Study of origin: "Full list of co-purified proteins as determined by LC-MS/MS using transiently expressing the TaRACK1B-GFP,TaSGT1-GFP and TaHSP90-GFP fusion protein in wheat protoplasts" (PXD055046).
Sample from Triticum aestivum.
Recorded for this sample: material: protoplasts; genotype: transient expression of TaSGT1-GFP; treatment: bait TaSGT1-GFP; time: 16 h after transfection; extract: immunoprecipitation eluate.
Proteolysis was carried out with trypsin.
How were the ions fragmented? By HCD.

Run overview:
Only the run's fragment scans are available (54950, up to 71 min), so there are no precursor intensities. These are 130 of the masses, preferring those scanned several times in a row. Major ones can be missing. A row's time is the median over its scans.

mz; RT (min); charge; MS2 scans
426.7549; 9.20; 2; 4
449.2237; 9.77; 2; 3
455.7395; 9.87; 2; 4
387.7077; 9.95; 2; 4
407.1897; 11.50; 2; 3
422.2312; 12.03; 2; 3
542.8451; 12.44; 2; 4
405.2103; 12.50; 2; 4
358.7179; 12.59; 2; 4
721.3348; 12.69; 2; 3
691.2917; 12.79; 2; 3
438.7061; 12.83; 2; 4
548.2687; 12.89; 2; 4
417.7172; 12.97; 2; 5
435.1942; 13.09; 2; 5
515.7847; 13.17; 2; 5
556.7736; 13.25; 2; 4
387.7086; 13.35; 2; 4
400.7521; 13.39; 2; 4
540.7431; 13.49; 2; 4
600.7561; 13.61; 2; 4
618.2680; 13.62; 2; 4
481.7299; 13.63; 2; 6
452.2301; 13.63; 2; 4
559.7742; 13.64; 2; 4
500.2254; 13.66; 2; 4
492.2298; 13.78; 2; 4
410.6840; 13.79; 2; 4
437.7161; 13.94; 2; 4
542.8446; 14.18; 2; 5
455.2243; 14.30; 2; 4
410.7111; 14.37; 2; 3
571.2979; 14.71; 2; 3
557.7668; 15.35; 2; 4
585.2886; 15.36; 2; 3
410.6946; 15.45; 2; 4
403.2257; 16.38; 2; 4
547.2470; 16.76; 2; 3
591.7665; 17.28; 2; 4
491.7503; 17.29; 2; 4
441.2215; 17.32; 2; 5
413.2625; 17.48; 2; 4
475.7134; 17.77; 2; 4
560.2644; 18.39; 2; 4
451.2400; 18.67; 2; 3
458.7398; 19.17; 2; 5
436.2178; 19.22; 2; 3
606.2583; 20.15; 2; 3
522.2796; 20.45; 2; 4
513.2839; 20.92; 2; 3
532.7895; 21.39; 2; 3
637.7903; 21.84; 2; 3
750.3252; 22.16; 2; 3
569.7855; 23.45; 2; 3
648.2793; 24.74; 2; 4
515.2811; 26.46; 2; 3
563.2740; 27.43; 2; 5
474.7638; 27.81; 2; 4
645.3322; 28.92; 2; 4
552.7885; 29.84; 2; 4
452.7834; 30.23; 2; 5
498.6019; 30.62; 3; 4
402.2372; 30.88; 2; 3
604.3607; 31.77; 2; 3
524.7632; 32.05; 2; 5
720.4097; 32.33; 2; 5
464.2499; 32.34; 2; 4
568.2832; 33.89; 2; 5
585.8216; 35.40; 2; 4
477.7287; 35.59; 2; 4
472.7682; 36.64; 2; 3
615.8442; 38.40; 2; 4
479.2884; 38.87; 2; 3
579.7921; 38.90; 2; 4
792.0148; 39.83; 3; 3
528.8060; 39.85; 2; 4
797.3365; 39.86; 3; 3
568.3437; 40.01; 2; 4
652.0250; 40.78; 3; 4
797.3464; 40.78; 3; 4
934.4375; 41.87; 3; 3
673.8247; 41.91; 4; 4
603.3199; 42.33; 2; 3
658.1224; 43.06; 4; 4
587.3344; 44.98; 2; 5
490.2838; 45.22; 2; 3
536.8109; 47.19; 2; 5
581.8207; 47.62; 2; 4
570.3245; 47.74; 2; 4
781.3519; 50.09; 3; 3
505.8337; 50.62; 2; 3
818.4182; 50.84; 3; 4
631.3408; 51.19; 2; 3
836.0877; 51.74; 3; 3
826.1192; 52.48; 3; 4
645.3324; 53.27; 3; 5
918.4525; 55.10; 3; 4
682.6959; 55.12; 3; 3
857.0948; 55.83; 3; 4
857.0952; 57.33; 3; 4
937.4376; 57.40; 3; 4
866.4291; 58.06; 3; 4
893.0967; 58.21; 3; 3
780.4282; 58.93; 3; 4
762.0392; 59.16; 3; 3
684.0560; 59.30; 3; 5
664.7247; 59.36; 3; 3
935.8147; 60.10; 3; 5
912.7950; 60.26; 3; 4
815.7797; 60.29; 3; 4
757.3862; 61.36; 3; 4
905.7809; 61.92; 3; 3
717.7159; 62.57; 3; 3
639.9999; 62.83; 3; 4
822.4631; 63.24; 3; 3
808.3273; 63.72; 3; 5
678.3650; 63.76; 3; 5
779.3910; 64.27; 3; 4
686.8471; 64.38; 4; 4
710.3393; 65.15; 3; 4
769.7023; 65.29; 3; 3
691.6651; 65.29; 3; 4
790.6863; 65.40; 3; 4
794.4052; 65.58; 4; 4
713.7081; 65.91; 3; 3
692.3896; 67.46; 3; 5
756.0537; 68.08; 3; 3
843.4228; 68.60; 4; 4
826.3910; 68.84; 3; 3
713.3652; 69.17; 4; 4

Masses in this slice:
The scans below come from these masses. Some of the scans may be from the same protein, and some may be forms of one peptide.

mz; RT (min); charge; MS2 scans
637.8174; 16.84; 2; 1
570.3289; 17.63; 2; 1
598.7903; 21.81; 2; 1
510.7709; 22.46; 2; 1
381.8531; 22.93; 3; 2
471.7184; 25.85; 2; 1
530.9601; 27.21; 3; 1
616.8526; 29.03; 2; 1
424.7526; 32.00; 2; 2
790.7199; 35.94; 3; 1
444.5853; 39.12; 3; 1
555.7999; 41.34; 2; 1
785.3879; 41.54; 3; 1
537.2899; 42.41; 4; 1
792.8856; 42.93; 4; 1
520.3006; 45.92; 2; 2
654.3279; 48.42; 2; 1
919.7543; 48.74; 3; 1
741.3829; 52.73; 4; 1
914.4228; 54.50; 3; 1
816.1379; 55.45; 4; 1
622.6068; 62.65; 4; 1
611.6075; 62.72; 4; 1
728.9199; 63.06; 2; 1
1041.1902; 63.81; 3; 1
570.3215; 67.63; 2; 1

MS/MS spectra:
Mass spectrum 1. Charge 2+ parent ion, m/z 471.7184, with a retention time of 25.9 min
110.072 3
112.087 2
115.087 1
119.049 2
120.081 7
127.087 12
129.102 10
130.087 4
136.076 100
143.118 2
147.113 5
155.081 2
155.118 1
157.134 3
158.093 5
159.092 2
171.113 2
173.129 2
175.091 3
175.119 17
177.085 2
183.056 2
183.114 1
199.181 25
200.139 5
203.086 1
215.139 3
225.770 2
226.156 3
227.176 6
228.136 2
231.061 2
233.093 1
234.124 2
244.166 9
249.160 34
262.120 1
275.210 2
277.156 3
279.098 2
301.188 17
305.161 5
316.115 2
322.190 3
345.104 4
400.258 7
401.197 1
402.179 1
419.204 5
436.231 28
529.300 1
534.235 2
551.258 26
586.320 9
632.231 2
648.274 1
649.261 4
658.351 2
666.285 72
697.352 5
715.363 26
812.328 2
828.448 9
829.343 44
Sequence: LYDDNFR
P(correct): 0.98
Peak labels: [(175.119, "y1"), (322.190, "y2"), (436.231, "y3"), (551.258, "y4"), (666.285, "y5"), (829.343, "y6"), (277.156, "b2"), (158.093, "y1-NH3"), (305.161, "y2-NH3"), (419.204, "y3-NH3"), (534.235, "y4-NH3"), (648.274, "y5-H2O"), (649.261, "y5-NH3"), (812.328, "y6-NH3"), (249.160, "a2"), (231.061, "internal-DD"), (234.124, "internal-NF-CO"), (262.120, "internal-NF"), (279.098, "internal-YD"), (345.104, "internal-DDN"), (112.087, "R-NH3 immonium"), (120.081, "F immonium"), (136.076, "Y immonium")]
Likely interfering peptide: LLEGEVGPK, charge 2, m/z 471.27; its peaks: y1 147.113, b2 227.176, y2 244.166, y3 301.188, y4 400.258, y5 529.300, y6 586.320, y7 715.363, y8 828.448

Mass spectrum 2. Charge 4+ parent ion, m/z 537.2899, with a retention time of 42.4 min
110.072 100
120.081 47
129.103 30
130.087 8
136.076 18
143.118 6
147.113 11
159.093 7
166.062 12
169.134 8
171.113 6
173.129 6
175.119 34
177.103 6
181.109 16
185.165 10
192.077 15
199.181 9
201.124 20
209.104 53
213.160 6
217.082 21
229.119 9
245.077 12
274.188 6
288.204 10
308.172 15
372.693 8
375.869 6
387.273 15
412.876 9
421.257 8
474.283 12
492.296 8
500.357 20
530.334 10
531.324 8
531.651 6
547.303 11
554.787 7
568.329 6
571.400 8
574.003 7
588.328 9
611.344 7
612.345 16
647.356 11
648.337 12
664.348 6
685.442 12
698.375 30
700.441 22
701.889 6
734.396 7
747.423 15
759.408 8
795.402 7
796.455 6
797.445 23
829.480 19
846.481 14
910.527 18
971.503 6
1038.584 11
Sequence: AHVLAHDAGVHQLVSHWLR
P(correct): 0.99
Peak labels: [(175.119, "y1"), (288.204, "y2"), (474.283, "y3"), (611.344, "y4"), (698.375, "y5"), (797.445, "y6"), (910.527, "y7"), (1038.584, "y8"), (588.328, "y9²⁺"), (701.889, "y12²⁺"), (759.408, "y13²⁺"), (209.104, "b2"), (308.172, "b3"), (421.257, "b4"), (492.296, "b5"), (372.693, "b7²⁺"), (971.503, "b10"), (554.787, "b11²⁺"), (412.876, "b12³⁺"), (181.109, "a2"), (185.165, "internal-VL-CO"), (213.160, "internal-VL"), (110.072, "H immonium"), (159.093, "W immonium")]

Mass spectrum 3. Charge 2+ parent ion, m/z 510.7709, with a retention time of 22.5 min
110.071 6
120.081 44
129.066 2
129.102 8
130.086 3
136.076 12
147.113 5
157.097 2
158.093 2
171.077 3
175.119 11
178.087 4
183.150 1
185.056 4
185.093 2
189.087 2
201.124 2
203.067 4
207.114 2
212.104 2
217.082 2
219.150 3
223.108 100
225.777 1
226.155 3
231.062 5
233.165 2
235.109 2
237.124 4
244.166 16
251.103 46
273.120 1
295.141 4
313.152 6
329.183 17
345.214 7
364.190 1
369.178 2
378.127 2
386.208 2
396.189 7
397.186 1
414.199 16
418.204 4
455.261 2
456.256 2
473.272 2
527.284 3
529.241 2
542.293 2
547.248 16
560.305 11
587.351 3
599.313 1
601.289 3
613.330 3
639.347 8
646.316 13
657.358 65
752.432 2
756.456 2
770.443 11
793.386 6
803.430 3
Sequence: SYLPSQTPK
P(correct): 0.99
Peak labels: [(147.113, "y1"), (244.166, "y2"), (345.214, "y3"), (473.272, "y4"), (560.305, "y5"), (657.358, "y6"), (329.183, "y6²⁺"), (770.443, "y7"), (251.103, "b2"), (364.190, "b3"), (129.102, "y1-H2O"), (130.086, "y1-NH3"), (226.155, "y2-H2O"), (455.261, "y4-H2O"), (542.293, "y5-H2O"), (639.347, "y6-H2O"), (752.432, "y7-H2O"), (223.108, "a2"), (157.097, "internal-PS-CO"), (185.093, "internal-PS"), (295.141, "internal-PSQ-H2O"), (313.152, "internal-PSQ"), (414.199, "internal-PSQT"), (136.076, "Y immonium")]

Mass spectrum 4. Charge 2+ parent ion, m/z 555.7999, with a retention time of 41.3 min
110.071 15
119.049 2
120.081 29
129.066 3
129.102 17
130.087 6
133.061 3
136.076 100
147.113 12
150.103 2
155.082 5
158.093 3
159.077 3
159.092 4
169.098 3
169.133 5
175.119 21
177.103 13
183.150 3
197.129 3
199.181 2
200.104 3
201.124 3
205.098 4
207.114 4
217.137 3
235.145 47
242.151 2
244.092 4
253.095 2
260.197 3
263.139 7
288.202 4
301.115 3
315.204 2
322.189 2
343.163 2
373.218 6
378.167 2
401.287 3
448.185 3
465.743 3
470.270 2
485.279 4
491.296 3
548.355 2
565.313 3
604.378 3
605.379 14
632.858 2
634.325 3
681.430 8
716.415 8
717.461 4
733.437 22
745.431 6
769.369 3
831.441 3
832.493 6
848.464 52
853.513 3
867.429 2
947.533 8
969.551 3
Sequence: YVDQGFILR
P(correct): 0.99
Peak labels: [(175.119, "y1"), (288.202, "y2"), (401.287, "y3"), (548.355, "y4"), (605.379, "y5"), (733.437, "y6"), (848.464, "y7"), (947.533, "y8"), (263.139, "b2"), (378.167, "b3"), (158.093, "y1-NH3"), (716.415, "y6-NH3"), (831.441, "y7-NH3"), (235.145, "a2"), (177.103, "internal-GF-CO"), (205.098, "internal-GF"), (244.092, "internal-DQ"), (301.115, "internal-DQG"), (343.163, "internal-VDQ"), (448.185, "internal-DQGF"), (120.081, "F immonium"), (136.076, "Y immonium")]
Likely interfering peptide: QAALQALHDLITSKR, charge 3, m/z 555.65; its peaks: b2 200.104, y4 491.296, y5 604.378, y6 717.461, y7 832.493, y8 969.551

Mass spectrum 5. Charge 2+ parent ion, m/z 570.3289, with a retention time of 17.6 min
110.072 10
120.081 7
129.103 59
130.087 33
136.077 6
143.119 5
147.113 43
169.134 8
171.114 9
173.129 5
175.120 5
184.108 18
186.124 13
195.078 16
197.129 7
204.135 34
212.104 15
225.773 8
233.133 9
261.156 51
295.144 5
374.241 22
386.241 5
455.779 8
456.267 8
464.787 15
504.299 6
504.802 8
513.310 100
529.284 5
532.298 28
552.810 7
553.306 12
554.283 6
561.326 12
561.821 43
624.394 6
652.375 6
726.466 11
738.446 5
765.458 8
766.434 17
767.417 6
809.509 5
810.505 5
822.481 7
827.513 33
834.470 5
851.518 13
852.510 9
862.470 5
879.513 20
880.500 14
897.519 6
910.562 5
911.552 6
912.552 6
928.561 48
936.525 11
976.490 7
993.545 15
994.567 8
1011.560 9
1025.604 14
Sequence: NPTTRPVLGGK
P(correct): 0.99
Peak labels: [(147.113, "y1"), (204.135, "y2"), (261.156, "y3"), (374.241, "y4"), (726.466, "y7"), (827.513, "y8"), (928.561, "y9"), (464.787, "y9²⁺"), (1025.604, "y10"), (513.310, "y10²⁺"), (212.104, "b2"), (766.434, "b7"), (879.513, "b8"), (936.525, "b9"), (993.545, "b10"), (129.103, "y1-H2O"), (130.087, "y1-NH3"), (186.124, "y2-H2O"), (809.509, "y8-H2O"), (910.562, "y9-H2O"), (455.779, "y9-H2O²⁺"), (456.267, "y9-NH3²⁺"), (504.299, "y10-H2O²⁺"), (504.802, "y10-NH3²⁺"), (195.078, "b2-NH3"), (295.144, "b3-H2O"), (862.470, "b8-NH3"), (184.108, "a2"), (851.518, "a8"), (561.326, "precursor-H2O²⁺"), (561.821, "precursor-NH3²⁺"), (143.119, "internal-LG-CO"), (169.134, "internal-PV-CO"), (171.114, "internal-LG"), (197.129, "internal-PV"), (810.505, "y8-H2O isotope")]

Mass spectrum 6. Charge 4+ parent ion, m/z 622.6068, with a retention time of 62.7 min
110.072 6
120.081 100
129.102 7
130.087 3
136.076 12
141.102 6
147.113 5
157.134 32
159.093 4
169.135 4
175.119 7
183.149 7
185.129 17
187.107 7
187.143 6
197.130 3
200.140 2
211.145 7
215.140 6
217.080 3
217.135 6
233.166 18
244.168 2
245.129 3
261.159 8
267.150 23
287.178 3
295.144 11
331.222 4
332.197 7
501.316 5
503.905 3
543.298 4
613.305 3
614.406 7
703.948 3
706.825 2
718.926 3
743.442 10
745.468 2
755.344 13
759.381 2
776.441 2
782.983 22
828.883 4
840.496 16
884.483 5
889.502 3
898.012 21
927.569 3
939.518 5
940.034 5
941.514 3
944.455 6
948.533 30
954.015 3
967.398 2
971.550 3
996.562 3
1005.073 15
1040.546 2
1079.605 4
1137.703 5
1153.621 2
Sequence: ALFFLTDDGTLRPIAIELTRPK
P(correct): 0.99
Peak labels: [(147.113, "y1"), (244.168, "y2"), (501.316, "y4"), (614.406, "y5"), (743.442, "y6"), (927.569, "y8"), (1137.703, "y10"), (703.948, "y12²⁺"), (782.983, "y14²⁺"), (840.496, "y15²⁺"), (898.012, "y16²⁺"), (948.533, "y17²⁺"), (1005.073, "y18²⁺"), (185.129, "b2"), (332.197, "b3"), (129.102, "y1-H2O"), (130.087, "y1-NH3"), (745.468, "y13-H2O²⁺"), (889.502, "y16-NH3²⁺"), (939.518, "y17-H2O²⁺"), (996.562, "y18-NH3²⁺"), (157.134, "a2"), (183.149, "internal-PI-CO"), (187.143, "internal-LT-CO"), (197.130, "internal-LT-H2O"), (211.145, "internal-PI"), (215.140, "internal-LT"), (233.166, "internal-LF-CO"), (261.159, "internal-LF"), (267.150, "internal-FF-CO"), (295.144, "internal-FF"), (120.081, "F immonium")]

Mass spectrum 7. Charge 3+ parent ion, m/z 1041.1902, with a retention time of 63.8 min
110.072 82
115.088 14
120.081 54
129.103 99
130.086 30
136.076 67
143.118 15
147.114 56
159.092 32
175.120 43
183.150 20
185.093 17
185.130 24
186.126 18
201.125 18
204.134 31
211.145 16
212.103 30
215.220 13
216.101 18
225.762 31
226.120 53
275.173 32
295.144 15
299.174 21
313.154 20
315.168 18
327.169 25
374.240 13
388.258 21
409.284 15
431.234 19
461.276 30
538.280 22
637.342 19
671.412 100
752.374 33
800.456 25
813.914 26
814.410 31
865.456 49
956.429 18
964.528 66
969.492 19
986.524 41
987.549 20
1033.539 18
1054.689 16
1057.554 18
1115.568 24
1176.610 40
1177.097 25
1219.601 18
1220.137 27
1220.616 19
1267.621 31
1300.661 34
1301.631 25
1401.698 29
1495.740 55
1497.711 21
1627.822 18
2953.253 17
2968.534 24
Sequence: TWLHVDLVSSELDPQTGQEWEPISGAVK
P(correct): 0.99
Peak labels: [(147.114, "y1"), (374.240, "y4"), (461.276, "y5"), (671.412, "y7"), (800.456, "y8"), (986.524, "y9"), (1115.568, "y10"), (1300.661, "y12"), (1401.698, "y13"), (813.914, "y15²⁺"), (538.280, "b4"), (637.342, "b5"), (752.374, "b6"), (865.456, "b7"), (964.528, "b8"), (1267.621, "b11"), (1495.740, "b13"), (129.103, "y1-H2O"), (130.086, "y1-NH3"), (969.492, "y9-NH3"), (1176.610, "y22-H2O²⁺"), (1177.097, "y22-NH3²⁺"), (1033.539, "b9-H2O"), (183.150, "internal-PI-CO"), (201.125, "internal-IS"), (211.145, "internal-PI"), (226.120, "internal-PQ"), (315.168, "internal-SGAV"), (327.169, "internal-PQT"), (110.072, "H immonium"), (159.092, "W immonium"), (814.410, "y15²⁺ isotope")]

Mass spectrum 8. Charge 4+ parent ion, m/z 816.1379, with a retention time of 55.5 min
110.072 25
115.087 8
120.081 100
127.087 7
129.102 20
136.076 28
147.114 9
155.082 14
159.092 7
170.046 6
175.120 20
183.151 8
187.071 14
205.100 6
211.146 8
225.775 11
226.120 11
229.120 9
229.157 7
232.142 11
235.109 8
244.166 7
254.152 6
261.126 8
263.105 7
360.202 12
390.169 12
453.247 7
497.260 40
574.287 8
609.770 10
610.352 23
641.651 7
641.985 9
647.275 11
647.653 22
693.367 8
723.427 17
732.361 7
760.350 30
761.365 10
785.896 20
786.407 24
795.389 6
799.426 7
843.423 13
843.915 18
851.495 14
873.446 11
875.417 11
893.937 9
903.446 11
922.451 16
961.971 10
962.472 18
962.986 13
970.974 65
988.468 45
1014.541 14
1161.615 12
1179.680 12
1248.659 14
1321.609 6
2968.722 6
Sequence: LPYEAGEIDFGEPGTN[Deamidated]GQHSFYQLIHQGR
P(correct): 0.95
Peak labels: [(175.120, "y1"), (232.142, "y2"), (360.202, "y3"), (497.260, "y4"), (610.352, "y5"), (723.427, "y6"), (851.495, "y7"), (1014.541, "y8"), (1161.615, "y9"), (1248.659, "y10"), (693.367, "y11²⁺"), (785.896, "y13²⁺"), (843.423, "y14²⁺"), (893.937, "y15²⁺"), (922.451, "y16²⁺"), (970.974, "y17²⁺"), (647.653, "y17³⁺"), (211.146, "b2"), (574.287, "b5"), (760.350, "b7"), (873.446, "b8"), (988.468, "b9"), (1321.609, "b12"), (961.971, "y17-H2O²⁺"), (962.472, "y17-NH3²⁺"), (183.151, "a2"), (732.361, "a7"), (127.087, "internal-PG-CO"), (155.082, "internal-PG"), (187.071, "internal-GE"), (205.100, "internal-FG"), (229.120, "internal-ID"), (235.109, "internal-SF"), (261.126, "internal-PY"), (263.105, "internal-DF"), (390.169, "internal-PYE"), (647.275, "internal-PYEAGE"), (110.072, "H immonium"), (120.081, "F immonium"), (136.076, "Y immonium")]

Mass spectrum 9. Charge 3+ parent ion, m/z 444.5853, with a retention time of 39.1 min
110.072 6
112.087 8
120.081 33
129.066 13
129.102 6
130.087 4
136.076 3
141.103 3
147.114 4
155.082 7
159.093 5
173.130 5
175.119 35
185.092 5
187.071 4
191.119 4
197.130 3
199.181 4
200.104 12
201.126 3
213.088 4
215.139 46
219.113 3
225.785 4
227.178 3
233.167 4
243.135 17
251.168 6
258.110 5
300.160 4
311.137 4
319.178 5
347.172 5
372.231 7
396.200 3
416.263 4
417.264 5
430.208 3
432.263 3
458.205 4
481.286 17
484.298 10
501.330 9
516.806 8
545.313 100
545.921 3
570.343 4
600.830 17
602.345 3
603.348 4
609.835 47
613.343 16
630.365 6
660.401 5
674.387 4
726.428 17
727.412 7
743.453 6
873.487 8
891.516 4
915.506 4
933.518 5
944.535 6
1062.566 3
Sequence: LEGAAFLEGIRR
P(correct): 0.99
Peak labels: [(175.119, "y1"), (501.330, "y4"), (251.168, "y4²⁺"), (630.365, "y5"), (743.453, "y6"), (372.231, "y6²⁺"), (481.286, "y8²⁺"), (516.806, "y9²⁺"), (545.313, "y10²⁺"), (609.835, "y11²⁺"), (243.135, "b2"), (300.160, "b3"), (484.298, "y4-NH3"), (613.343, "y5-NH3"), (726.428, "y6-NH3"), (873.487, "y7-NH3"), (944.535, "y8-NH3"), (600.830, "y11-H2O²⁺"), (215.139, "a2"), (129.066, "internal-GA"), (187.071, "internal-EG"), (191.119, "internal-AF-CO"), (200.104, "internal-GAA"), (219.113, "internal-AF"), (258.110, "internal-EGA"), (347.172, "internal-GAAF"), (112.087, "R-NH3 immonium"), (120.081, "F immonium")]

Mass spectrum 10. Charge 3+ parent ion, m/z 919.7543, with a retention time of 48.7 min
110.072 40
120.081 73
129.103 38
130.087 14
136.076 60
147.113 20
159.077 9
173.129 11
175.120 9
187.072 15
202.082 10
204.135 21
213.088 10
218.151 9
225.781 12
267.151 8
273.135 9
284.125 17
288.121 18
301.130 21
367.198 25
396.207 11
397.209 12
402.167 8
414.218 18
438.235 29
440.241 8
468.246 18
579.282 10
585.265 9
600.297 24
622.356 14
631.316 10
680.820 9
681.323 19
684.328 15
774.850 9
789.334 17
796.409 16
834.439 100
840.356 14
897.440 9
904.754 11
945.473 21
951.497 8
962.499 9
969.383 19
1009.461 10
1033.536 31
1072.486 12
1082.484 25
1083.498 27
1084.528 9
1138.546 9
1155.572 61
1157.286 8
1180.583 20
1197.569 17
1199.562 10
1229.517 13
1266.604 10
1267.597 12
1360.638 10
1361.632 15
Sequence: GETVSNHDELM[Oxidation]SNFFAQPDALAYGK
P(correct): 0.99
Peak labels: [(147.113, "y1"), (204.135, "y2"), (367.198, "y3"), (438.235, "y4"), (622.356, "y6"), (834.439, "y8"), (962.499, "y9"), (1033.536, "y10"), (187.072, "b2"), (288.121, "b3"), (840.356, "b8"), (969.383, "b9"), (1082.484, "b10"), (1229.517, "b11"), (789.334, "b14²⁺"), (129.103, "y1-H2O"), (130.087, "y1-NH3"), (945.473, "y9-NH3"), (159.077, "a2"), (202.082, "internal-SN"), (213.088, "internal-PD"), (284.125, "internal-PDA"), (397.209, "internal-PDAL"), (468.246, "internal-PDALA"), (631.316, "internal-PDALAY"), (110.072, "H immonium"), (120.081, "F immonium"), (136.076, "Y immonium")]
Likely interfering peptide: HYIWPVTADNYLQPSTSVVDDAHK, charge 3, m/z 919.45; its peaks: b2 301.130, b3 414.218, y5 585.265, b4 600.297, y11 1155.572, b10 1197.569, b11 1360.638

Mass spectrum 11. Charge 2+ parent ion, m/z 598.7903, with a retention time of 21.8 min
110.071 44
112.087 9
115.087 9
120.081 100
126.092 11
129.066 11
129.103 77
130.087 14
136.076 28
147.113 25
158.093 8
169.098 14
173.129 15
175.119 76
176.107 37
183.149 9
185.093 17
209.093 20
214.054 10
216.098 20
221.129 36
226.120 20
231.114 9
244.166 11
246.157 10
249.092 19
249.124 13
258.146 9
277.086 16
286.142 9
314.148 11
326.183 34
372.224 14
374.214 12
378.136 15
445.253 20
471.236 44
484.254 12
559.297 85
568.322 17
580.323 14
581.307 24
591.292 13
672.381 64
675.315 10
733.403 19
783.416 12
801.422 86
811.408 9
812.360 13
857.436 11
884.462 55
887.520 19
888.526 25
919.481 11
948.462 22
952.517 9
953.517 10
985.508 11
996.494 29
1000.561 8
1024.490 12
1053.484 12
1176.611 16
Sequence: FTM[Oxidation]EINAQAR
P(correct): 0.99
Peak labels: [(175.119, "y1"), (246.157, "y2"), (374.214, "y3"), (445.253, "y4"), (559.297, "y5"), (672.381, "y6"), (801.422, "y7"), (948.462, "y8"), (249.124, "b2"), (158.093, "y1-NH3"), (783.416, "y7-H2O"), (884.462, "y8-CH4SO"), (985.508, "y9-CH4SO"), (231.114, "b2-H2O"), (221.129, "a2"), (314.148, "internal-NAQ"), (378.136, "internal-TM[Oxidation]E"), (112.087, "R-NH3 immonium"), (120.081, "F immonium")]

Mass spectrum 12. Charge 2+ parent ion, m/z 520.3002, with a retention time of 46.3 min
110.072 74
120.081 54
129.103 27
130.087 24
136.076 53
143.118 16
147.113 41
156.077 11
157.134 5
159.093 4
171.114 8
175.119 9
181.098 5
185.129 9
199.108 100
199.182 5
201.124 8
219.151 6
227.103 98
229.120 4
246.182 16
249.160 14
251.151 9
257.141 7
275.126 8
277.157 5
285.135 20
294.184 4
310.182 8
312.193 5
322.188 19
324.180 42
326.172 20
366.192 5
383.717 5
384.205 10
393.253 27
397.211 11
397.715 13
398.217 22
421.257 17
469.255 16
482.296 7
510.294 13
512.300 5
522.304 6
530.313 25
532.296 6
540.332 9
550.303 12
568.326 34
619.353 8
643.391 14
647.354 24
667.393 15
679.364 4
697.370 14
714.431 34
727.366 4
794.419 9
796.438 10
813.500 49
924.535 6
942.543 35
Sequence: unidentified

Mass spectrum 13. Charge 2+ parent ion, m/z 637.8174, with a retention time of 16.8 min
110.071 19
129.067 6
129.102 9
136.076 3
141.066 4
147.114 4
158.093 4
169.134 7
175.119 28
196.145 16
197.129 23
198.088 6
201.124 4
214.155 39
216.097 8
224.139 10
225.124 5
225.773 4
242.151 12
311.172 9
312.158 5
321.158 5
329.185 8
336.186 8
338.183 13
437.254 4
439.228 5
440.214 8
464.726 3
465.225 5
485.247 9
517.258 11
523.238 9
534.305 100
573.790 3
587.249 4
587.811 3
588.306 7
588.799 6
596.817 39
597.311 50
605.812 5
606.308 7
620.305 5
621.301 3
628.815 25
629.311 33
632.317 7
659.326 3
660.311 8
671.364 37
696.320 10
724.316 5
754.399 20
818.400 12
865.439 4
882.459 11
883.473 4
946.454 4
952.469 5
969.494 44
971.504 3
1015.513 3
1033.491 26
Sequence: QLSQM[Oxidation]HPVYR
P(correct): 0.99
Peak labels: [(175.119, "y1"), (338.183, "y2"), (437.254, "y3"), (534.305, "y4"), (671.364, "y5"), (336.186, "y5²⁺"), (818.400, "y6"), (946.454, "y7"), (1033.491, "y8"), (573.790, "y9²⁺"), (242.151, "b2"), (329.185, "b3"), (158.093, "y1-NH3"), (321.158, "y2-NH3"), (754.399, "y6-CH4SO"), (882.459, "y7-CH4SO"), (969.494, "y8-CH4SO"), (224.139, "b2-H2O"), (225.124, "b2-NH3"), (311.172, "b3-H2O"), (312.158, "b3-NH3"), (439.228, "b4-H2O"), (440.214, "b4-NH3"), (587.249, "b5-NH3"), (724.316, "b6-NH3"), (214.155, "a2"), (628.815, "precursor-H2O²⁺"), (629.311, "precursor-NH3²⁺"), (169.134, "internal-PV-CO"), (197.129, "internal-PV"), (198.088, "internal-SQ-H2O"), (201.124, "internal-LS"), (216.097, "internal-SQ"), (110.071, "H immonium"), (136.076, "Y immonium")]

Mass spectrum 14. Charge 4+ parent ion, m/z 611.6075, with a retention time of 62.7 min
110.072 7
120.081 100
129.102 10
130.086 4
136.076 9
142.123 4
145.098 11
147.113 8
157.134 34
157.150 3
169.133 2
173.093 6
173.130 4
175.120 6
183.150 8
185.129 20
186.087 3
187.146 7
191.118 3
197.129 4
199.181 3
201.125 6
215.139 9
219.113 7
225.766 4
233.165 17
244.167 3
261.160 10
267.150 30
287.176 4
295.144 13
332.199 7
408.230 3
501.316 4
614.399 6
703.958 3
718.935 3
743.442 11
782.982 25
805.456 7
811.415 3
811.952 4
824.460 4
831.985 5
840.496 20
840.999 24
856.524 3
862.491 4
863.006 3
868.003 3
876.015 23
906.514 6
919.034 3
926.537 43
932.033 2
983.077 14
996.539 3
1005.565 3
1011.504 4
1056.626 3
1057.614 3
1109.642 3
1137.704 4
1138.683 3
Sequence: ALFFLTADGTLRPIAIELTRPK
P(correct): 0.99
Peak labels: [(147.113, "y1"), (244.167, "y2"), (501.316, "y4"), (614.399, "y5"), (743.442, "y6"), (856.524, "y7"), (1137.704, "y10"), (782.982, "y14²⁺"), (840.496, "y15²⁺"), (876.015, "y16²⁺"), (926.537, "y17²⁺"), (983.077, "y18²⁺"), (1056.626, "y19²⁺"), (185.129, "b2"), (332.199, "b3"), (129.102, "y1-H2O"), (130.086, "y1-NH3"), (831.985, "y15-NH3²⁺"), (906.514, "b17-H2O²⁺"), (157.134, "a2"), (145.098, "internal-TA-CO"), (173.093, "internal-TA"), (187.146, "internal-LT-CO"), (197.129, "internal-LT-H2O"), (215.139, "internal-LT"), (233.165, "internal-LF-CO"), (261.160, "internal-LF"), (267.150, "internal-FF-CO"), (295.144, "internal-FF"), (408.230, "internal-LFF"), (120.081, "F immonium"), (840.999, "y15²⁺ isotope")]

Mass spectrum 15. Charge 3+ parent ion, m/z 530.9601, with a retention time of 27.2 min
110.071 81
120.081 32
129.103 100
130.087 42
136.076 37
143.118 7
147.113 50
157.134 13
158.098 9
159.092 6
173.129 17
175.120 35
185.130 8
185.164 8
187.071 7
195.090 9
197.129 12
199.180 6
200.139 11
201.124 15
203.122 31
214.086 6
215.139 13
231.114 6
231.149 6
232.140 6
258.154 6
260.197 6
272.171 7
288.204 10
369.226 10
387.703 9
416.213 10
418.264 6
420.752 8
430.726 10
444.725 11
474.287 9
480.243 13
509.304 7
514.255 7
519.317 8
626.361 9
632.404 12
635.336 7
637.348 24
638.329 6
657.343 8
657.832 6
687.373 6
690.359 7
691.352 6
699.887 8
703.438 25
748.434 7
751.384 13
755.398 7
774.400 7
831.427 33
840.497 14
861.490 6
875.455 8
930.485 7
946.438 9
Sequence: KFM[Oxidation]SQLHALTTGIK
P(correct): 0.99
Peak labels: [(147.113, "y1"), (260.197, "y2"), (418.264, "y4"), (519.317, "y5"), (632.404, "y6"), (703.438, "y7"), (840.497, "y8"), (420.752, "y8²⁺"), (751.384, "b6"), (444.725, "b7²⁺"), (480.243, "b8²⁺"), (129.103, "y1-H2O"), (130.087, "y1-NH3"), (201.124, "y4-NH3²⁺"), (657.343, "b12-H2O²⁺"), (657.832, "b12-NH3²⁺"), (110.071, "H immonium"), (120.081, "F immonium")]

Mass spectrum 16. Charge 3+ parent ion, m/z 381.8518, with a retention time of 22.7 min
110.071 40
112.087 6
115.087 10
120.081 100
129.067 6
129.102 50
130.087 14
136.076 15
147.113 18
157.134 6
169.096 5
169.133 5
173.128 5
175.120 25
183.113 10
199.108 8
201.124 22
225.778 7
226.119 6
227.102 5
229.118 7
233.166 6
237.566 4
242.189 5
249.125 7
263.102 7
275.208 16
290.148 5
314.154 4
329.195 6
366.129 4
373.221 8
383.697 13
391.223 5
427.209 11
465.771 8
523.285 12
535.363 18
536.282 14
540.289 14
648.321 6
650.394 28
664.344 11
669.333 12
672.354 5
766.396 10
Sequence: FETPEIHDR
P(correct): 0.99
Peak labels: [(175.120, "y1"), (290.148, "y2"), (427.209, "y3"), (540.289, "y4"), (669.333, "y5"), (766.396, "y6"), (383.697, "y6²⁺"), (249.125, "a2"), (110.071, "H immonium"), (112.087, "R-NH3 immonium"), (120.081, "F immonium")]

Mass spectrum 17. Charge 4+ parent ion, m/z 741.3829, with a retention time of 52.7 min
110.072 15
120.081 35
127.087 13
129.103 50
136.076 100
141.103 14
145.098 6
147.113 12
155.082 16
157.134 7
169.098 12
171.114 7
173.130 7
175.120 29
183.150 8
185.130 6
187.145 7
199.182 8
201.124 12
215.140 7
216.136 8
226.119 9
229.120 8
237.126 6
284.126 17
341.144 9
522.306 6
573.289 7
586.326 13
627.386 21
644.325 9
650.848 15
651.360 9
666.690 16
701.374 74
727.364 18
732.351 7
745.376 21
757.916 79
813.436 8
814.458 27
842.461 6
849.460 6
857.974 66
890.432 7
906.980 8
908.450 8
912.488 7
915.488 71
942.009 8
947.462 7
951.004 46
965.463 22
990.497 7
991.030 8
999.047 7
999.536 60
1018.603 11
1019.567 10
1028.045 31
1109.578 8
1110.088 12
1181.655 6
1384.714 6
Sequence: SKLDEATYGPADSLITEELVEEQIRR
P(correct): 0.98
Peak labels: [(175.120, "y1"), (586.326, "y9²⁺"), (650.848, "y10²⁺"), (701.374, "y11²⁺"), (757.916, "y12²⁺"), (814.458, "y13²⁺"), (857.974, "y14²⁺"), (915.488, "y15²⁺"), (951.004, "y16²⁺"), (999.536, "y17²⁺"), (666.690, "y17³⁺"), (1028.045, "y18²⁺"), (1109.578, "y19²⁺"), (216.136, "b2"), (573.289, "b5"), (644.325, "b6"), (745.376, "b7"), (965.463, "b9"), (912.488, "y7-NH3"), (1384.714, "y11-NH3"), (849.460, "y14-NH3²⁺"), (906.980, "y15-NH3²⁺"), (942.009, "y16-H2O²⁺"), (727.364, "b7-H2O"), (890.432, "b8-H2O"), (127.087, "internal-GP-CO"), (141.103, "internal-PA-CO"), (155.082, "internal-GP"), (169.098, "internal-PA"), (173.130, "internal-SL-CO"), (187.145, "internal-IT-CO"), (201.124, "internal-SL"), (215.140, "internal-IT"), (226.119, "internal-GPA"), (229.120, "internal-LD"), (284.126, "internal-PAD"), (341.144, "internal-GPAD"), (136.076, "Y immonium"), (1110.088, "y19²⁺ isotope")]

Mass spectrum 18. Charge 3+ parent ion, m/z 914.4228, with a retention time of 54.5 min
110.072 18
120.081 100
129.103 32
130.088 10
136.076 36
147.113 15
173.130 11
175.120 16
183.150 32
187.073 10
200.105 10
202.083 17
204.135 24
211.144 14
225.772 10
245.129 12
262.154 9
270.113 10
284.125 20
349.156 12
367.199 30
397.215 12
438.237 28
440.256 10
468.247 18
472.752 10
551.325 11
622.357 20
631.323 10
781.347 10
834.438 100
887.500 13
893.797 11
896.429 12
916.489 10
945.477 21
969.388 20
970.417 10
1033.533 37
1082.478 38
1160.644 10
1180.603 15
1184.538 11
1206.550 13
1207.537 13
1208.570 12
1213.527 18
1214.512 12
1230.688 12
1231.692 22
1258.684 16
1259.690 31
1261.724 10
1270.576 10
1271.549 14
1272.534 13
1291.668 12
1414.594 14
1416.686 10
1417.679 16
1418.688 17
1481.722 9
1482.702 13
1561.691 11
Relative to scan 10, this peptide measures about 15.99 Da lighter. Recurring here: scan 10's b10, y1, y2, y3, y4, y6, y8 and y10. Shifted by that mass: that scan's b11 to 1213.527.
Sequence: GETVSNHDELMSNFFAQPDALAYGK
P(correct): 0.99
Peak labels: [(147.113, "y1"), (204.135, "y2"), (367.199, "y3"), (438.237, "y4"), (551.325, "y5"), (622.357, "y6"), (834.438, "y8"), (1033.533, "y10"), (1180.603, "y11"), (187.073, "b2"), (969.388, "b9"), (1082.478, "b10"), (1213.527, "b11"), (1414.594, "b13"), (129.103, "y1-H2O"), (130.088, "y1-NH3"), (945.477, "y9-NH3"), (472.752, "y9-H2O²⁺"), (270.113, "b3-H2O"), (200.105, "internal-AQ"), (202.083, "internal-SN"), (284.125, "internal-PDA"), (468.247, "internal-PDALA"), (110.072, "H immonium"), (120.081, "F immonium"), (136.076, "Y immonium")]

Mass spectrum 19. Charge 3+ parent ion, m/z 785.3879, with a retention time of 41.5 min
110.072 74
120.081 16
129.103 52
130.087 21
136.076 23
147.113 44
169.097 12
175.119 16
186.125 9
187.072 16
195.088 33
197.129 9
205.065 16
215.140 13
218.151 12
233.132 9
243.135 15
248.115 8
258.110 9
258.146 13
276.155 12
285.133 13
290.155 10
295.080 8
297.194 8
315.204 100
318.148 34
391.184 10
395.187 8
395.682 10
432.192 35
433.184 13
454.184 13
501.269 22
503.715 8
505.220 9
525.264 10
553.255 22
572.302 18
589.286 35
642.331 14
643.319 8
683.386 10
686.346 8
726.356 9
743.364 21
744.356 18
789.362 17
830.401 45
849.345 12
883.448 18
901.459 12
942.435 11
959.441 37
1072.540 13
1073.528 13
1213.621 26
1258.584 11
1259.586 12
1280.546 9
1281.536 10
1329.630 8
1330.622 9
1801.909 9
Sequence: HGAGMVPYVLLRPSDGDPTDEK
P(correct): 0.90
Peak labels: [(147.113, "y1"), (276.155, "y2"), (391.184, "y3"), (589.286, "y5"), (1329.630, "y12"), (1801.909, "y16"), (901.459, "y16²⁺"), (195.088, "b2"), (454.184, "b5"), (553.255, "b6"), (883.448, "b17²⁺"), (129.103, "y1-H2O"), (130.087, "y1-NH3"), (258.146, "y2-H2O"), (248.115, "b3-H2O"), (525.264, "a6"), (110.072, "H immonium"), (136.076, "Y immonium"), (1330.622, "y12 isotope")]

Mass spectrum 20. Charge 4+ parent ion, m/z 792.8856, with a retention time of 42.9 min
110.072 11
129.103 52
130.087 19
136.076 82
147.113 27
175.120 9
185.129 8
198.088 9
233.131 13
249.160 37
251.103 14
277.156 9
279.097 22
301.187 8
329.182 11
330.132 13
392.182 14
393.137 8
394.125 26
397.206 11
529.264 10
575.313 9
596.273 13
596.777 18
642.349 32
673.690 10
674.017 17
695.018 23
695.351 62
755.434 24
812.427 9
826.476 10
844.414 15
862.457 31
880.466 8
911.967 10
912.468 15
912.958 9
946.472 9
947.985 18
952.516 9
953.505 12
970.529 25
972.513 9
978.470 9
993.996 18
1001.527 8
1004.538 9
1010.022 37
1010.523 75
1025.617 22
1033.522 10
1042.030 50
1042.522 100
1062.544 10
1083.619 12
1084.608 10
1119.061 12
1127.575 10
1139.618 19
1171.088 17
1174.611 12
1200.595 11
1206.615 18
Sequence: IYDYDVYNDLGNPDDEKNPTTRPVLGGK
P(correct): 0.90
Peak labels: [(147.113, "y1"), (1025.617, "y10"), (862.457, "y16²⁺"), (575.313, "y16³⁺"), (947.985, "y18²⁺"), (1004.538, "y19²⁺"), (1119.061, "y21²⁺"), (1200.595, "y22²⁺"), (277.156, "b2"), (392.182, "b3"), (129.103, "y1-H2O"), (130.087, "y1-NH3"), (249.160, "a2"), (394.125, "internal-DYD"), (136.076, "Y immonium")]
Likely interfering peptide: KAEEALLASGLPYTIVRPGGM[Oxidation]ERPTDSYK, charge 4, m/z 792.16; its peaks: b3 329.182, b5 529.264, b6 642.349, b7 755.434, b8 826.476, b10 970.529

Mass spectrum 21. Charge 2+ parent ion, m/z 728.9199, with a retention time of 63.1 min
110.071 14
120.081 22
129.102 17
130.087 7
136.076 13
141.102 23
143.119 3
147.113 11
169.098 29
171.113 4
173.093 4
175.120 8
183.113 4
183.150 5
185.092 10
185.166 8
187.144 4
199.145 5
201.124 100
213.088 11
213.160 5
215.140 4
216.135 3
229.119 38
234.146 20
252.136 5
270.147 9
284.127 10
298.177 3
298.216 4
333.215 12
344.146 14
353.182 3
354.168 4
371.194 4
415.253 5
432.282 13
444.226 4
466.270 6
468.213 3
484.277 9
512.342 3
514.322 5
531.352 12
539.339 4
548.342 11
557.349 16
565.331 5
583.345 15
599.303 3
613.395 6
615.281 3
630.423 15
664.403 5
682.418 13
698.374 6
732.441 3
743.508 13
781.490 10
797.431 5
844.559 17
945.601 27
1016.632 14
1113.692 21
Sequence: DLDPATTLVVVVSK
P(correct): 0.99
Peak labels: [(147.113, "y1"), (234.146, "y2"), (333.215, "y3"), (432.282, "y4"), (531.352, "y5"), (630.423, "y6"), (743.508, "y7"), (844.559, "y8"), (945.601, "y9"), (1016.632, "y10"), (1113.692, "y11"), (557.349, "y11²⁺"), (229.119, "b2"), (344.146, "b3"), (129.102, "y1-H2O"), (130.087, "y1-NH3"), (216.135, "y2-H2O"), (415.253, "y4-NH3"), (514.322, "y5-NH3"), (613.395, "y6-NH3"), (548.342, "y11-H2O²⁺"), (201.124, "a2"), (141.102, "internal-PA-CO"), (169.098, "internal-PA"), (173.093, "internal-AT"), (185.092, "internal-DP-CO"), (185.166, "internal-LV-CO"), (187.144, "internal-TL-CO"), (199.145, "internal-VV"), (213.088, "internal-DP"), (213.160, "internal-LV"), (215.140, "internal-TL"), (252.136, "internal-PAT-H2O"), (270.147, "internal-PAT"), (284.127, "internal-DPA"), (298.216, "internal-VVV"), (371.194, "internal-PATT"), (484.277, "internal-PATTL"), (583.345, "internal-PATTLV")]

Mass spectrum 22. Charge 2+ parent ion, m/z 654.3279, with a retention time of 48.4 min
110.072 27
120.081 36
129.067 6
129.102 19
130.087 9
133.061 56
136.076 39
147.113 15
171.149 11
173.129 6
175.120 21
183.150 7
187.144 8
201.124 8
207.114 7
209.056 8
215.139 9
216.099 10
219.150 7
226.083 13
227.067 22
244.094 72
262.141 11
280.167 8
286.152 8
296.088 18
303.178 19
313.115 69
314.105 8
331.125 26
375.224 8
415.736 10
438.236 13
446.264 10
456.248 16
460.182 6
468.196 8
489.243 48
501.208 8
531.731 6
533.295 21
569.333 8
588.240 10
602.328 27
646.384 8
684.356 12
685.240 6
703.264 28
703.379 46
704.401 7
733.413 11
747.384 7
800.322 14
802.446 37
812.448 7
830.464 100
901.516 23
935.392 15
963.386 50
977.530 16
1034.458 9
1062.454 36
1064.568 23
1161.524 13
Sequence: DQSFPSLSAIDK
P(correct): 0.99
Peak labels: [(147.113, "y1"), (262.141, "y2"), (375.224, "y3"), (446.264, "y4"), (533.295, "y5"), (646.384, "y6"), (733.413, "y7"), (830.464, "y8"), (415.736, "y8²⁺"), (977.530, "y9"), (1064.568, "y10"), (244.094, "b2"), (331.125, "b3"), (129.102, "y1-H2O"), (130.087, "y1-NH3"), (812.448, "y8-H2O"), (226.083, "b2-H2O"), (227.067, "b2-NH3"), (313.115, "b3-H2O"), (460.182, "b4-H2O"), (216.099, "a2"), (173.129, "internal-SL-CO"), (201.124, "internal-SL"), (456.248, "internal-PSLSA"), (569.333, "internal-PSLSAI"), (120.081, "F immonium")]

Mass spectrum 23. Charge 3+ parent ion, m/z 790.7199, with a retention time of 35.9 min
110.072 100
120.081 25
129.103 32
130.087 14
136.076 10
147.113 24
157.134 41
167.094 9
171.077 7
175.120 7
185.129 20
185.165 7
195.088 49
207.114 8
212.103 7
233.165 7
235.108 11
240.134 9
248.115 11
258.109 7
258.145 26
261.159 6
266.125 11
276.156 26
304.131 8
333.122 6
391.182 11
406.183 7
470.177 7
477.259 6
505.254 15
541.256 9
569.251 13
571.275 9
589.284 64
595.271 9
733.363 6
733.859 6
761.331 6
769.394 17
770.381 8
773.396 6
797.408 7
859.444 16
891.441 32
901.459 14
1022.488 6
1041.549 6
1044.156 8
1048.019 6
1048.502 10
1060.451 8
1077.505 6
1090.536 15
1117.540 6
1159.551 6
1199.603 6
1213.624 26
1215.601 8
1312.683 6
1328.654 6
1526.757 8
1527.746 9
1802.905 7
Compared with scan 19, the neutral mass is about 16.00 Da heavier. Shared peaks include that scan's b2, y1, y2, y3, y5 and y16²⁺. Moved by the same mass, divided by the ion's charge: scan 19's b5 to 470.177, b6 to 569.251, b17²⁺ to 891.441.
Sequence: HGAGM[Oxidation]VPYVLLRPSDGDPTDEK
P(correct): 0.90
Peak labels: [(147.113, "y1"), (276.156, "y2"), (391.182, "y3"), (589.284, "y5"), (761.331, "y7"), (1060.451, "y10"), (901.459, "y16²⁺"), (195.088, "b2"), (266.125, "b3"), (470.177, "b5"), (569.251, "b6"), (891.441, "b17²⁺"), (1048.019, "b20²⁺"), (129.103, "y1-H2O"), (130.087, "y1-NH3"), (258.145, "y2-H2O"), (571.275, "y5-H2O"), (248.115, "b3-H2O"), (505.254, "b6-CH4SO"), (406.183, "b8-H2O²⁺"), (167.094, "a2"), (541.256, "a6"), (304.131, "internal-GM[Oxidation]V"), (333.122, "internal-GAGM[Oxidation]"), (110.072, "H immonium"), (136.076, "Y immonium")]

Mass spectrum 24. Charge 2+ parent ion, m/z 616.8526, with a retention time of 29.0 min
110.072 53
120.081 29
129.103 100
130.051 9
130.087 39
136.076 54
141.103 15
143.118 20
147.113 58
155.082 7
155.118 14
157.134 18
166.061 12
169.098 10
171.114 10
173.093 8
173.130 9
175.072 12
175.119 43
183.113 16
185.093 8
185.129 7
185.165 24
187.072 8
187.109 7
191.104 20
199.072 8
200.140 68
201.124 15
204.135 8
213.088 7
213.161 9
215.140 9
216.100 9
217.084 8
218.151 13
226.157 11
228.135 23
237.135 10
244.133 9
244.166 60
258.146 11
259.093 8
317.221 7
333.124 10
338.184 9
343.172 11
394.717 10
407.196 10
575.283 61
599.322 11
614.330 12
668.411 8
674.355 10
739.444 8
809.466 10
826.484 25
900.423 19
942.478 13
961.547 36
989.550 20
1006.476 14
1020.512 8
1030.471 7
Sequence: RADVLLASYPK
P(correct): 0.99
Peak labels: [(147.113, "y1"), (244.166, "y2"), (343.172, "b3"), (668.411, "b6"), (739.444, "b7"), (826.484, "b8"), (989.550, "b9"), (129.103, "y1-H2O"), (130.087, "y1-NH3"), (226.157, "y2-H2O"), (809.466, "b8-NH3"), (961.547, "a9"), (136.076, "Y immonium")]

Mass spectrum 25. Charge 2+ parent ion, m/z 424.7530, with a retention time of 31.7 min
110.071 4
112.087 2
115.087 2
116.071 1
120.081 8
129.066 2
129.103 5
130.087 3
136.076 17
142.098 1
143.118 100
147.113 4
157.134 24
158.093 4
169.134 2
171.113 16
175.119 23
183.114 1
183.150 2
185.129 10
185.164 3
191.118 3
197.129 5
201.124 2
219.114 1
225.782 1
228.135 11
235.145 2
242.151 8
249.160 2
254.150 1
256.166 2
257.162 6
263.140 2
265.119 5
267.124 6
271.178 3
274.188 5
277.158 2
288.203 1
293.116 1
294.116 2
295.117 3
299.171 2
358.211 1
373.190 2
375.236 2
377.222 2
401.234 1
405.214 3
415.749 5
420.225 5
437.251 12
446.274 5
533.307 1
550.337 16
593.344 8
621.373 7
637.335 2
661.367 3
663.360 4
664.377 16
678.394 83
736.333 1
Sequence: ALAFATVR
P(correct): 0.99
Peak labels: [(175.119, "y1"), (274.188, "y2"), (375.236, "y3"), (446.274, "y4"), (593.344, "y5"), (664.377, "y6"), (185.129, "b2"), (256.166, "b3"), (158.093, "y1-NH3"), (257.162, "y2-NH3"), (358.211, "y3-NH3"), (157.134, "a2"), (415.749, "precursor-H2O²⁺"), (112.087, "R-NH3 immonium"), (120.081, "F immonium")]

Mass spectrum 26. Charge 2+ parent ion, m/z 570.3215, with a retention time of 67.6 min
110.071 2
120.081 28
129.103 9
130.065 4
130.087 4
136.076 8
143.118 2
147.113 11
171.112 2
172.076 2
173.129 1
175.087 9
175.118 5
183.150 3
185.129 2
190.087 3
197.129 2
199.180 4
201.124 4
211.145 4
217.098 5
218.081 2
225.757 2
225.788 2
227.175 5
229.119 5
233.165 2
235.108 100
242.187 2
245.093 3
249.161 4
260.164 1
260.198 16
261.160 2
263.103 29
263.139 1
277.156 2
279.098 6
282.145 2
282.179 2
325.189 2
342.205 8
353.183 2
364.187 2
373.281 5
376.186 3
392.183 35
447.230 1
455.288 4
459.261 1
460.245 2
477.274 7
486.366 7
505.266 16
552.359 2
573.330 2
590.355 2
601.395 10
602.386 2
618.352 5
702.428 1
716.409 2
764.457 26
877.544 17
Sequence: DFLYDLILK
P(correct): 0.99
Peak labels: [(147.113, "y1"), (260.198, "y2"), (373.281, "y3"), (486.366, "y4"), (601.395, "y5"), (764.457, "y6"), (877.544, "y7"), (263.103, "b2"), (376.186, "b3"), (129.103, "y1-H2O"), (130.087, "y1-NH3"), (242.187, "y2-H2O"), (245.093, "b2-H2O"), (235.108, "a2"), (199.180, "internal-LI-CO"), (201.124, "internal-DL-CO"), (227.175, "internal-LI"), (229.119, "internal-DL"), (233.165, "internal-FL-CO"), (249.161, "internal-LY-CO"), (261.160, "internal-FL"), (277.156, "internal-LY"), (279.098, "internal-YD"), (342.205, "internal-DLI"), (392.183, "internal-LYD"), (455.288, "internal-DLIL"), (505.266, "internal-LYDL"), (120.081, "F immonium"), (136.076, "Y immonium")]

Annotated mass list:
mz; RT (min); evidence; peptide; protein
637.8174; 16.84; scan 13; QLSQM[Oxidation]HPVYR; Lipoxygenase (A0A9R1KXE3)
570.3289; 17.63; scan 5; NPTTRPVLGGK; Lipoxygenase (A0A9R1KXE3)
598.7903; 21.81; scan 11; FTM[Oxidation]EINAQAR; Lipoxygenase (A0A9R1KXE3)
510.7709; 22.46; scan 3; SYLPSQTPK; Lipoxygenase (A0A9R1KXE3)
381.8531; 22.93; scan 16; FETPEIHDR; Lipoxygenase (A0A9R1KXE3)
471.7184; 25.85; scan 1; LYDDNFR; Lipoxygenase (A0A9R1KXE3)
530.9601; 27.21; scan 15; KFM[Oxidation]SQLHALTTGIK; Lipoxygenase (A0A9R1KXE3)
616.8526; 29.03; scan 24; RADVLLASYPK; Sulfotransferase (A0A9R1HKR3)
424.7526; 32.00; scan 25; ALAFATVR; Sulfotransferase (A0A9R1HKR3)
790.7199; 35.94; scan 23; HGAGM[Oxidation]VPYVLLRPSDGDPTDEK; Lipoxygenase (A0A9R1KXE3)
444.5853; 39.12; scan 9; LEGAAFLEGIRR; Lipoxygenase (A0A9R1KXE3)
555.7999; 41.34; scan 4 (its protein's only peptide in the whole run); YVDQGFILR; Serine/threonine protein phosphatase 2A regulatory subunit (A0A9R1M772) (rests on one peptide)
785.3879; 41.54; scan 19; HGAGMVPYVLLRPSDGDPTDEK; Lipoxygenase (A0A9R1KXE3)
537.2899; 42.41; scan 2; AHVLAHDAGVHQLVSHWLR; Lipoxygenase (A0A9R1KXE3)
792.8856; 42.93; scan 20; IYDYDVYNDLGNPDDEKNPTTRPVLGGK; Lipoxygenase (A0A9R1KXE3)
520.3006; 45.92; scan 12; not assigned; -
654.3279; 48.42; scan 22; DQSFPSLSAIDK; Lipoxygenase (A0A9R1KXE3)
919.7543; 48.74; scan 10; GETVSNHDELM[Oxidation]SNFFAQPDALAYGK; Glucose-6-phosphate isomerase (A0A3B5XU98)
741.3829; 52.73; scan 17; SKLDEATYGPADSLITEELVEEQIRR; Lipoxygenase (A0A9R1KXE3)
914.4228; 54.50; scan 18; GETVSNHDELMSNFFAQPDALAYGK; Glucose-6-phosphate isomerase (A0A3B5XU98)
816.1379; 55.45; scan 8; LPYEAGEIDFGEPGTN[Deamidated]GQHSFYQLIHQGR; Glucose-6-phosphate isomerase (A0A3B5XU98)
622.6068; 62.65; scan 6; ALFFLTDDGTLRPIAIELTRPK; a variant or close relative of Lipoxygenase (A0A9R1KXE3)
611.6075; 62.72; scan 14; ALFFLTADGTLRPIAIELTRPK; Lipoxygenase (A0A9R1KXE3)
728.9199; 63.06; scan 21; DLDPATTLVVVVSK; Glucose-6-phosphate isomerase (A0A3B5XU98)
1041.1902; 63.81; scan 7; TWLHVDLVSSELDPQTGQEWEPISGAVK; Lipoxygenase (A0A9R1KXE3)
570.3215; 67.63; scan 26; DFLYDLILK; Lipoxygenase (A0A9R1KXE3)

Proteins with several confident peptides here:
- Scans 1, 2, 3, 5, 6, 7, 9, 11, 13, 14, 15, 16, 17, 19, 20, 22, 23 and 26: 17 peptides of Lipoxygenase (CFC21_075492, A0A9R1KXE3) or of its close relatives.
- Scans 8, 10, 18 and 21: 3 peptides of Glucose-6-phosphate isomerase (LOC123187500, A0A3B5XU98). These scans cover residues 200-213, 373-401 and 421-445 of its 567 residues.
- Scans 24 and 25: 2 peptides of Sulfotransferase (CFC21_073196, A0A9R1HKR3). These scans cover residues 112-122 and 130-137 of its 381 residues.